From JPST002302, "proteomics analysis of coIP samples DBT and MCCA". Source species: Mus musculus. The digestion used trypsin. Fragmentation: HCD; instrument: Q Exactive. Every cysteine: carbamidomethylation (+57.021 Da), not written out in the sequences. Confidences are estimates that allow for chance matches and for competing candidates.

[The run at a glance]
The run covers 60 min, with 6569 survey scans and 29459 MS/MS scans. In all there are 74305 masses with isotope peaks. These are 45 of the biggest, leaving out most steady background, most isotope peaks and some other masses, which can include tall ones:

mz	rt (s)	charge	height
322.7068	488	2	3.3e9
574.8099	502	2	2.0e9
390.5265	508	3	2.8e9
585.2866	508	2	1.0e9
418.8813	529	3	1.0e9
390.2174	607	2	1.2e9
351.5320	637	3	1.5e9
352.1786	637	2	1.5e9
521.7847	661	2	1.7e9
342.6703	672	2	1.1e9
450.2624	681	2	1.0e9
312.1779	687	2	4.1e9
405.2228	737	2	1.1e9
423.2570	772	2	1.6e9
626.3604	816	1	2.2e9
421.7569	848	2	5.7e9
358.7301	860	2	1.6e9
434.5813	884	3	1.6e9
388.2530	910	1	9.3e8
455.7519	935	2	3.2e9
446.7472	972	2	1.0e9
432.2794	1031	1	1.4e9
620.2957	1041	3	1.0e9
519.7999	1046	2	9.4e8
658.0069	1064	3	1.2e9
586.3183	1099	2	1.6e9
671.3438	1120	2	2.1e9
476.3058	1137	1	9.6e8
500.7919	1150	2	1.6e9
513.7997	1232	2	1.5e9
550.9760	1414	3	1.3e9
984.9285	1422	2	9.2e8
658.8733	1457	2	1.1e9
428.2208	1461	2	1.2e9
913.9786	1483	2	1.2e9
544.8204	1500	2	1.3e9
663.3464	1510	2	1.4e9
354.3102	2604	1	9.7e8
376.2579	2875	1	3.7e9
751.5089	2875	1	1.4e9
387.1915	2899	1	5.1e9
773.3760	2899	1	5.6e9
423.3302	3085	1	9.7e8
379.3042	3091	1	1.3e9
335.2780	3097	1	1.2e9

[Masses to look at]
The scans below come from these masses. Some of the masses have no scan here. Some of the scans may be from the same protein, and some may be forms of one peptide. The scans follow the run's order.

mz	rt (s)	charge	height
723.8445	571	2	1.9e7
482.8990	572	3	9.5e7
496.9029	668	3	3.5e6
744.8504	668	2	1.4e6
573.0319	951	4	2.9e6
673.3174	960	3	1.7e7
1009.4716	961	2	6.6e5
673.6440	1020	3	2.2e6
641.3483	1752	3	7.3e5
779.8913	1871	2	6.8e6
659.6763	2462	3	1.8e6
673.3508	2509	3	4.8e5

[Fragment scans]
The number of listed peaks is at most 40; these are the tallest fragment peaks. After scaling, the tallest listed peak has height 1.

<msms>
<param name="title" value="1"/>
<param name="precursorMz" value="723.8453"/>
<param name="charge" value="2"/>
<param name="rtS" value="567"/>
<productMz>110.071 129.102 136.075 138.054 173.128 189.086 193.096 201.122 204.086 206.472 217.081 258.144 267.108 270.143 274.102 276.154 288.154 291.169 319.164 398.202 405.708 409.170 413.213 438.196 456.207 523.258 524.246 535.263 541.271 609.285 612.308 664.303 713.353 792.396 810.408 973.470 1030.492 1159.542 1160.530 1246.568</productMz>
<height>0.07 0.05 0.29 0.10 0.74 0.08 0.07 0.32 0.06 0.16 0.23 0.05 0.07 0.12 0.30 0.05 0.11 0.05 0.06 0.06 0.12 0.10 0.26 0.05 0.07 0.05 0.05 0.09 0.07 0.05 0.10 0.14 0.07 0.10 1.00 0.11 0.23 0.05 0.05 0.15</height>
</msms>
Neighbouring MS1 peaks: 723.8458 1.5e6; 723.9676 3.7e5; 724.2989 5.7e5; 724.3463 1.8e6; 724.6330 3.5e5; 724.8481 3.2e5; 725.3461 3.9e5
Leading candidate: SLSEGYPTAQHEK (near certain, 99%)
From: Very long-chain specific acyl-CoA dehydrogenase, mitochondrial (Acadvl, P50544)
Fragment annotation:
| m/z | ion |
|---|---|
| 810.41 | y(7) |
| 173.13 | a(2) |
| 201.12 | b(2) |
| 274.10 | SEG internal |
| 136.08 | Imm-Y |
| 413.21 | y(3) |
| 217.08 | SE internal |
| 1030.49 | y(9) |
| 1246.57 | y(11) |
| 664.30 | PTAQHE internal |
| 270.14 | b(3)-18 |
| 405.71 | y(7)^2 |
| 288.15 | b(3) |
| 973.47 | y(8) |
| 612.31 | y(5) |
| 792.40 | y(7)-18 |
| 535.26 | PTAQH internal |
| 189.09 | SE-28 internal |
| 713.35 | y(6) |
| 456.21 | b(5)-18 |
| 110.07 | Imm-H |
| 267.11 | HE internal |
| 541.27 | y(4) |
| 398.20 | PTAQ internal |
| 1159.54 | y(10) |
| 524.25 | y(4)-17 |
| 523.26 | y(4)-18 |
| 276.15 | y(2) |
| 129.10 | y(1)-18 |
| 258.14 | y(2)-18 |

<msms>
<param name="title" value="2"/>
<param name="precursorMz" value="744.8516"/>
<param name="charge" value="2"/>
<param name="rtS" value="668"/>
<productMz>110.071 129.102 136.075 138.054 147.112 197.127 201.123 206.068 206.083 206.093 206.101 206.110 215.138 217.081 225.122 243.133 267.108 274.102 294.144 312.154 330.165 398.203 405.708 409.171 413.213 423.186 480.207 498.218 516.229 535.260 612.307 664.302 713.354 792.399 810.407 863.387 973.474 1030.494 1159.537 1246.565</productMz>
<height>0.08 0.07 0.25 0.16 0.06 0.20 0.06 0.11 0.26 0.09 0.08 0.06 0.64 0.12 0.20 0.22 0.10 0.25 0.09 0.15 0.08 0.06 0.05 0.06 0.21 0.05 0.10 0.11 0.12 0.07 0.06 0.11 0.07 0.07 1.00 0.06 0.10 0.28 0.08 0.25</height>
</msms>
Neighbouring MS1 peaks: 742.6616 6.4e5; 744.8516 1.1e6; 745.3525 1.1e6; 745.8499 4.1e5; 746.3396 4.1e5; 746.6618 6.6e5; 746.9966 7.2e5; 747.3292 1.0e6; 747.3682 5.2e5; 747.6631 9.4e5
Compared with scan 1, the neutral mass is about 42.01 Da heavier. The peaks in common include that scan's y(5), y(6), y(7), y(7)^2, y(8), y(9), y(10) and y(11). Moved by the same mass: scan 1's b(2) to 243.13, b(3) to 330.17.
Leading candidate: (ac)-SLSEGYPTAQHEK (very likely, 85%)
From: Very long-chain specific acyl-CoA dehydrogenase, mitochondrial (Acadvl, P50544)
Fragment annotation:
| m/z | ion |
|---|---|
| 810.41 | y(7) |
| 215.14 | a(2) |
| 1030.49 | y(9) |
| 274.10 | SEG internal |
| 136.08 | Imm-Y |
| 1246.57 | y(11) |
| 243.13 | b(2) |
| 413.21 | y(3) |
| 225.12 | b(2)-18 |
| 312.15 | b(3)-18 |
| 217.08 | SE internal |
| 516.23 | b(5) |
| 498.22 | b(5)-18 |
| 664.30 | PTAQHE internal |
| 973.47 | y(8) |
| 267.11 | HE internal |
| 1159.54 | y(10) |
| 110.07 | Imm-H |
| 330.17 | b(3) |
| 129.10 | y(1)-18 |
| 535.26 | PTAQH internal |
| 792.40 | y(7)-18 |
| 713.35 | y(6) |
| 612.31 | y(5) |
| 147.11 | y(1) |
| 201.12 | LS internal |
| 398.20 | PTAQ internal |
| 405.71 | y(7)^2 |

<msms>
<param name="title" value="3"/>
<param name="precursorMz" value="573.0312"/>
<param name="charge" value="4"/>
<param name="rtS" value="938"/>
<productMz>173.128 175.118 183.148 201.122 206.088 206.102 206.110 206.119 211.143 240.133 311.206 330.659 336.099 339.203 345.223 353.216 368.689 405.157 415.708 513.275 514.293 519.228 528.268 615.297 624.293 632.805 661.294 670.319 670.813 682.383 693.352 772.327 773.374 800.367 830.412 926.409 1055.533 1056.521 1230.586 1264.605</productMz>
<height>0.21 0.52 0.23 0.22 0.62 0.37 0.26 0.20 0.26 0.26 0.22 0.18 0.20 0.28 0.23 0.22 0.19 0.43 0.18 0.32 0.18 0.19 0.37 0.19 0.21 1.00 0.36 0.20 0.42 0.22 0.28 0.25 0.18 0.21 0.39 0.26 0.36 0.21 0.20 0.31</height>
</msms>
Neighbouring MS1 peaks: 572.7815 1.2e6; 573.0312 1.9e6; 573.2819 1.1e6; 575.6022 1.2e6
Leading candidate: IRENM(ox)ASLQSSPQHQ(deam)ELFR at M+1 (very likely, 90%)
From: Very long-chain specific acyl-CoA dehydrogenase, mitochondrial (Acadvl, P50544)
Fragment annotation:
| m/z | ion |
|---|---|
| 175.12 | y(1) |
| 670.81 | y(11)-17^2 |
| 830.41 | y(6) |
| 528.27 | y(8)^2 |
| 1055.53 | y(8) |
| 513.28 | b(4) |
| 693.35 | y(5) |
| 800.37 | b(7)-18 |
| 670.32 | y(11)-18^2 |
| 615.30 | y(10)^2 |
| 330.66 | b(5)^2 |
| 415.71 | y(6)^2 |

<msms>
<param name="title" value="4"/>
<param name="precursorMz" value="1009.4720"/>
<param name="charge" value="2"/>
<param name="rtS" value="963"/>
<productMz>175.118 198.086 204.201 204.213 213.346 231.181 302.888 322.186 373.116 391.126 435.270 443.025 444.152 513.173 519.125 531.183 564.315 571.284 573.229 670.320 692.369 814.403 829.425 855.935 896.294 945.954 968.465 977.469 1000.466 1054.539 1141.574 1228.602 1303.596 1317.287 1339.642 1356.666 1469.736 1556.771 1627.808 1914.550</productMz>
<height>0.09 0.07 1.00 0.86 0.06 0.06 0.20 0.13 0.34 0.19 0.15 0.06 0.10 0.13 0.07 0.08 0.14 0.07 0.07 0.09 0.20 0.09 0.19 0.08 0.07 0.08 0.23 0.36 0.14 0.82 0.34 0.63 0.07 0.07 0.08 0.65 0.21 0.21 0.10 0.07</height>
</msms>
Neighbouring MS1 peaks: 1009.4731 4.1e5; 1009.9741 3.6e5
Leading candidate: ENM(ox)ASLQSSPQHQELFR (near certain, 99%)
From: Very long-chain specific acyl-CoA dehydrogenase, mitochondrial (Acadvl, P50544)
Fragment annotation:
| m/z | ion |
|---|---|
| 1054.54 | y(8) |
| 1356.67 | y(11) |
| 1228.60 | y(10) |
| 977.47 | p-64^2 |
| 1141.57 | y(9) |
| 373.12 | b(3)-18 |
| 1556.77 | y(13) |
| 1469.74 | y(12) |
| 692.37 | y(5) |
| 829.43 | y(6) |
| 391.13 | b(3) |
| 435.27 | y(3) |
| 564.32 | y(4) |
| 1000.47 | p-18^2 |
| 322.19 | y(2) |
| 444.15 | b(4)-18 |
| 1627.81 | y(14) |
| 175.12 | y(1) |
| 670.32 | y(11)-17^2 |
| 814.40 | y(14)^2 |
| 531.18 | b(5)-18 |
| 1339.64 | y(11)-17 |
| 571.28 | y(9)^2 |

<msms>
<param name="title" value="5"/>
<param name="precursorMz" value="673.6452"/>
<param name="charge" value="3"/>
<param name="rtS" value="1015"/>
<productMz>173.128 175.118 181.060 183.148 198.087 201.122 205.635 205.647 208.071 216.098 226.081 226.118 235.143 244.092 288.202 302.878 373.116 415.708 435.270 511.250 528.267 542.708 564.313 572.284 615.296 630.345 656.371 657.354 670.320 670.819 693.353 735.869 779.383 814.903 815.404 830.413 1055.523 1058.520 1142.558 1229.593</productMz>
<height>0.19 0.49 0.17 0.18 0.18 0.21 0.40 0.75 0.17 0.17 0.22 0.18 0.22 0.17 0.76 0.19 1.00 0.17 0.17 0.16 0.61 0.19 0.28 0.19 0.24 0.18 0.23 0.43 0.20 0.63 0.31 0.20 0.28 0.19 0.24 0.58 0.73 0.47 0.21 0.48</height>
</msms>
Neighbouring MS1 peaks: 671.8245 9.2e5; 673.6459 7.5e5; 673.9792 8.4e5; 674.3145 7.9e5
Compared with scan 4, this peptide measures about 0.98 Da heavier. The peaks in common include scan 4's y(1), y(3) and y(4). Shifted by that mass: scan 4's y(5) to 693.35, y(6) to 830.41, y(8) to 1055.52, y(9) to 1142.56, y(10) to 1229.59.
Leading candidate: ENM(ox)ASLQSSPQHQ(deam)ELFR (near certain, 99%)
From: Very long-chain specific acyl-CoA dehydrogenase, mitochondrial (Acadvl, P50544)
Fragment annotation:
| m/z | ion |
|---|---|
| 373.12 | b(3)-18 |
| 1055.52 | y(8) |
| 670.82 | y(11)-17^2 |
| 528.27 | y(8)^2 |
| 830.41 | y(6) |
| 175.12 | y(1) |
| 1229.59 | y(10) |
| 693.35 | y(5) |
| 564.31 | y(4) |
| 779.38 | y(13)^2 |
| 615.30 | y(10)^2 |
| 815.40 | y(14)^2 M+1 |
| 226.08 | b(2)-18 |
| 201.12 | SL internal |
| 1142.56 | y(9) |
| 670.32 | y(11)-18^2 |
| 735.87 | y(12)^2 |
| 814.90 | y(14)^2 |
| 173.13 | SL-28 internal |
| 226.12 | PQ internal |
| 435.27 | y(3) |
| 216.10 | a(2) |
| 415.71 | y(6)^2 |
| 244.09 | b(2) |

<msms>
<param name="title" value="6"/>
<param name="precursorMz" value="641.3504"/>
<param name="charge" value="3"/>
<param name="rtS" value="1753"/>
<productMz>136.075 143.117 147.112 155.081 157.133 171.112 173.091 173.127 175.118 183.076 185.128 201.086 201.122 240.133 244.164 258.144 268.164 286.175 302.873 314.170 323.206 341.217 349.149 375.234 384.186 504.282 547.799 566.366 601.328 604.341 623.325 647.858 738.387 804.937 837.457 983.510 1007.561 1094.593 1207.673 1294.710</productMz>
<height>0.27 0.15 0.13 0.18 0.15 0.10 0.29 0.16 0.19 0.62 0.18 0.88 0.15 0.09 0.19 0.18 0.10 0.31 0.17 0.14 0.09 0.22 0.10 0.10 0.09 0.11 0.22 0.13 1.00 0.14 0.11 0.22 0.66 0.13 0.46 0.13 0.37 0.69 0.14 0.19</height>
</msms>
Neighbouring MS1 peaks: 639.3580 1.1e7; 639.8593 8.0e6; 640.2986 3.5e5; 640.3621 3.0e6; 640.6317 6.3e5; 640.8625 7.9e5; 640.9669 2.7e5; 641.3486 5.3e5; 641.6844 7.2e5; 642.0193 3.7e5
Leading candidate: (ac)-TGIGSGLSLSGIVHPELSR (very likely, 90%)
From: Very long-chain specific acyl-CoA dehydrogenase, mitochondrial (Acadvl, P50544)
Fragment annotation:
| m/z | ion |
|---|---|
| 601.33 | y(5) |
| 201.09 | b(2) |
| 1094.59 | y(10) |
| 738.39 | y(6) |
| 183.08 | b(2)-18 |
| 837.46 | y(7) |
| 1007.56 | y(9) |
| 286.18 | a(3) |
| 173.09 | a(2) |
| 547.80 | y(10)^2 |
| 647.86 | y(12)^2 |
| 175.12 | y(1) |
| 1294.71 | y(12) |
| 258.14 | IGS internal |
| 173.13 | LS-28 internal |
| 143.12 | GI-28 internal |
| 201.12 | LS internal |
| 314.17 | b(3) |
| 604.34 | y(11)^2 |
| 1207.67 | y(11) |
| 804.94 | y(16)^2 |
| 375.23 | y(3) |
| 171.11 | GI internal |
| 240.13 | IGS-18 internal |

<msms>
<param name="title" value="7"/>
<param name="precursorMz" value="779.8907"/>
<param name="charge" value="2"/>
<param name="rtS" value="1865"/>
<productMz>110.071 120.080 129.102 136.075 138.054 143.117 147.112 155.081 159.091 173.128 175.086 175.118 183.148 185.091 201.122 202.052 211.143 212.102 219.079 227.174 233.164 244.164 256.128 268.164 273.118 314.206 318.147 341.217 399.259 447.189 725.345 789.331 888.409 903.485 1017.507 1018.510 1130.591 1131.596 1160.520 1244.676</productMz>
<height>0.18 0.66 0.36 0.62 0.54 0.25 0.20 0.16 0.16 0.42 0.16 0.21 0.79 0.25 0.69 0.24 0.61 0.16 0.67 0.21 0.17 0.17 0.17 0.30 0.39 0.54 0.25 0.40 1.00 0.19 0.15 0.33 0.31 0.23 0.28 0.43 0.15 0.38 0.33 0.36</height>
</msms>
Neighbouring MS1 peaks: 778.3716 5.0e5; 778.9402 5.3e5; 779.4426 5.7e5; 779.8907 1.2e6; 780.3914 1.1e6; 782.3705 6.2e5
Leading candidate: AM(ox)VEN(deam)GGLVTGNPLGI (very likely, 85%)
From: Very long-chain specific acyl-CoA dehydrogenase, mitochondrial (Acadvl, P50544)
Fragment annotation:
| m/z | ion |
|---|---|
| 399.26 | y(4) |
| 219.08 | b(2) |
| 314.21 | LVT internal |
| 273.12 | TGN internal |
| 1160.52 | b(12) |
| 888.41 | b(9) |
| 268.16 | PLG internal |
| 318.15 | b(3) |
| 447.19 | b(4) |
| 155.08 | b(2)-64 |
| 725.35 | b(8)-64 |

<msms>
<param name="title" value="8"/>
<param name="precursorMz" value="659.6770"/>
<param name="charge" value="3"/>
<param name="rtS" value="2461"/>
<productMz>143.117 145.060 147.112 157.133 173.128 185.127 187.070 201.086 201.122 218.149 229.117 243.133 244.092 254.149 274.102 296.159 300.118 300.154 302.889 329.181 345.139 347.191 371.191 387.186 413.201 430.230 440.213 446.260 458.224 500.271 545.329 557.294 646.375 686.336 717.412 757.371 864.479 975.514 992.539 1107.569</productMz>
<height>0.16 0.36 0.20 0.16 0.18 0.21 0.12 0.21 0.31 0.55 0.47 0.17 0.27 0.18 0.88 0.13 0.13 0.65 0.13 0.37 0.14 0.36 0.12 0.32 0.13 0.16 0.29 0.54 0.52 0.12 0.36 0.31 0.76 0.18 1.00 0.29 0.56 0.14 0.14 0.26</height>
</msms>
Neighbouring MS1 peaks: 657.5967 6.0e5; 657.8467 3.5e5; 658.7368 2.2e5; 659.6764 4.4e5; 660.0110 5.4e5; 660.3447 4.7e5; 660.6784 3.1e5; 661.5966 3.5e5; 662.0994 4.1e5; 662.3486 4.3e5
Leading candidate: SGELAVQ(deam)ALDQFATVVEAK (near certain, 98%)
From: Very long-chain specific acyl-CoA dehydrogenase, mitochondrial (Acadvl, P50544)
Fragment annotation:
| m/z | ion |
|---|---|
| 717.41 | y(7) |
| 274.10 | b(3) |
| 646.38 | y(6) |
| 300.15 | GEL internal |
| 864.48 | y(8) |
| 218.15 | y(2) |
| 446.26 | y(4) |
| 458.22 | b(5) |
| 229.12 | VQ(deam) internal |
| 329.18 | y(3)-18 |
| 347.19 | y(3) |
| 545.33 | y(5) |
| 145.06 | b(2) |
| 387.19 | b(4) |
| 201.12 | y(2)-17 |
| 557.29 | b(6) |
| 440.21 | b(5)-18 |
| 757.37 | b(8) |
| 244.09 | DQ internal |
| 1107.57 | y(10) |
| 201.09 | Q(deam)A internal |
| 185.13 | LA internal |
| 147.11 | y(1) |
| 686.34 | b(7) |
| 243.13 | EL internal |
| 157.13 | LA-28 internal |
| 430.23 | a(5) |
| 992.54 | y(9) |
| 975.51 | y(9)-17 |
| 371.19 | GELA internal |
| 187.07 | GE internal |

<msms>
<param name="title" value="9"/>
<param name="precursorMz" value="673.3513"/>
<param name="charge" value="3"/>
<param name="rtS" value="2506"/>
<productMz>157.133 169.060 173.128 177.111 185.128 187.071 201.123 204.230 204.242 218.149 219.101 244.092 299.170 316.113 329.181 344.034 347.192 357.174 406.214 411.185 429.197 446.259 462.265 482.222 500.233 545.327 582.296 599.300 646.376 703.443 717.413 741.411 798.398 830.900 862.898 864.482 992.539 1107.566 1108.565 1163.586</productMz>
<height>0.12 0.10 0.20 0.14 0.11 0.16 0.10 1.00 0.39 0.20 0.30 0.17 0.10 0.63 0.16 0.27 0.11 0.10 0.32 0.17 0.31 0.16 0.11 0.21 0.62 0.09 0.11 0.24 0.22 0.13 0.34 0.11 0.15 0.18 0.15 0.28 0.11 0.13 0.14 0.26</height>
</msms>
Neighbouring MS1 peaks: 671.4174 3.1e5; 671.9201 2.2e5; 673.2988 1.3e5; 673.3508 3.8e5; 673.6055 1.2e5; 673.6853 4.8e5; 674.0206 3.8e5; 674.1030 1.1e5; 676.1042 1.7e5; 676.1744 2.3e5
Against scan 8, this peptide measures about 41.02 Da heavier. Recurring here: scan 8's y(3), y(4), y(5), y(6), y(7), y(8), y(9) and y(10). Shifted by that mass: that scan's b(8) to 798.40.
Leading candidate: (ac)-SGELAVQALDQFATVVEAK (very likely, 90%)
From: Very long-chain specific acyl-CoA dehydrogenase, mitochondrial (Acadvl, P50544)
Fragment annotation:
| m/z | ion |
|---|---|
| 316.11 | b(3) |
| 500.23 | b(5) |
| 717.41 | y(7) |
| 429.20 | b(4) |
| 864.48 | y(8) |
| 599.30 | b(6) |
| 646.38 | y(6) |
| 482.22 | b(5)-18 |
| 218.15 | y(2) |
| 244.09 | DQ internal |
| 411.19 | b(4)-18 |
| 329.18 | y(3)-18 |
| 187.07 | b(2) |
| 446.26 | y(4) |
| 798.40 | b(8) |
| 1108.57 | y(10) M+1 |
| 1107.57 | y(10) |
| 157.13 | LA-28 internal |
| 347.19 | y(3) |
| 185.13 | LA internal |
| 992.54 | y(9) |
| 169.06 | b(2)-18 |
| 357.17 | LDQ internal |
| 201.12 | y(2)-17 |
| 299.17 | AVQ internal |
| 545.33 | y(5) |

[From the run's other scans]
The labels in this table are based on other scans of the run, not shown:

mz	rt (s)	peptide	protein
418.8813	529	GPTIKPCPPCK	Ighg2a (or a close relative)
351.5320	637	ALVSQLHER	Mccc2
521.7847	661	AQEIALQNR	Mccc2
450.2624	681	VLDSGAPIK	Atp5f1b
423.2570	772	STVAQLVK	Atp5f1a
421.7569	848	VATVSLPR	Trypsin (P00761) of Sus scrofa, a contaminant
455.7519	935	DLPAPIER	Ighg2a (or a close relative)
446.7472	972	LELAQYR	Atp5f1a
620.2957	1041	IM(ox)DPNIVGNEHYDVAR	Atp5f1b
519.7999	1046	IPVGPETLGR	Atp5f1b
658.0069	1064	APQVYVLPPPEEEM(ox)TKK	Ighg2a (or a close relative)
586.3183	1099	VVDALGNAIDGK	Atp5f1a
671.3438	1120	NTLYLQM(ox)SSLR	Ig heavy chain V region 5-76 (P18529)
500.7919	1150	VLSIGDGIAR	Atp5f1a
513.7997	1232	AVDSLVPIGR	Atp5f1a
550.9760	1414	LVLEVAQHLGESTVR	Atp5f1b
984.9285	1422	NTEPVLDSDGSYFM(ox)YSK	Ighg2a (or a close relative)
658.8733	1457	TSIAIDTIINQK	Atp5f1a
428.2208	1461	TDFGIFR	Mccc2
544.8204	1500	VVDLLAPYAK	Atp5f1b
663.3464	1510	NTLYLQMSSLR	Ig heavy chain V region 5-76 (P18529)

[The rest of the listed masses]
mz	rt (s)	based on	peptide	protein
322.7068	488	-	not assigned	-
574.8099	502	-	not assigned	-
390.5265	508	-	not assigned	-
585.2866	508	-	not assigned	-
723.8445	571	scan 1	SLSEGYPTAQHEK	Acadvl
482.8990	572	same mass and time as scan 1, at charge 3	SLSEGYPTAQHEK	Acadvl
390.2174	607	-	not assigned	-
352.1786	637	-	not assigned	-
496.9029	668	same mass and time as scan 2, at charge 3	(ac)-SLSEGYPTAQHEK	Acadvl
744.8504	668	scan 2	(ac)-SLSEGYPTAQHEK	Acadvl
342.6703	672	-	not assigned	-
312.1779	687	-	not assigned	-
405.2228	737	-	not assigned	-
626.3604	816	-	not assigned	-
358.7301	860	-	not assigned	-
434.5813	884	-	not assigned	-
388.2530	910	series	likely an ethoxylated polymer, in a series 44.026 Da apart in neutral mass	-
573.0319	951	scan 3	IRENM(ox)ASLQSSPQHQ(deam)ELFR at M+1	Acadvl
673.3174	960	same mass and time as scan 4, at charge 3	ENM(ox)ASLQSSPQHQELFR	Acadvl
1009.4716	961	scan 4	ENM(ox)ASLQSSPQHQELFR	Acadvl
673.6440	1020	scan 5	ENM(ox)ASLQSSPQHQ(deam)ELFR	Acadvl
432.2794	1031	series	likely an ethoxylated polymer, in a series 44.026 Da apart in neutral mass	-
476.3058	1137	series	likely an ethoxylated polymer, in a series 44.026 Da apart in neutral mass	-
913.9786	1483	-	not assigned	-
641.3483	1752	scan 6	(ac)-TGIGSGLSLSGIVHPELSR	Acadvl
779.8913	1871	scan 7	AM(ox)VEN(deam)GGLVTGNPLGI	Acadvl
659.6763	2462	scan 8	SGELAVQ(deam)ALDQFATVVEAK	Acadvl
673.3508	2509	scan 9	(ac)-SGELAVQALDQFATVVEAK	Acadvl
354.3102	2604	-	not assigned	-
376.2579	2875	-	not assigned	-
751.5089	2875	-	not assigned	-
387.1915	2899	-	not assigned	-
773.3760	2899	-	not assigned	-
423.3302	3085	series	likely an ethoxylated polymer, in a series 44.026 Da apart in neutral mass	-
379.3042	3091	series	likely an ethoxylated polymer, in a series 44.026 Da apart in neutral mass	-
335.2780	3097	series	likely an ethoxylated polymer, in a series 44.026 Da apart in neutral mass	-

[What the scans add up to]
- Scans 1, 2, 3, 4, 5, 6, 7, 8 and 9: 6 peptides of Very long-chain specific acyl-CoA dehydrogenase, mitochondrial (Acadvl, P50544). These scans cover residues 514-551, 589-601, 615-633 and 641-656 of its 656 residues.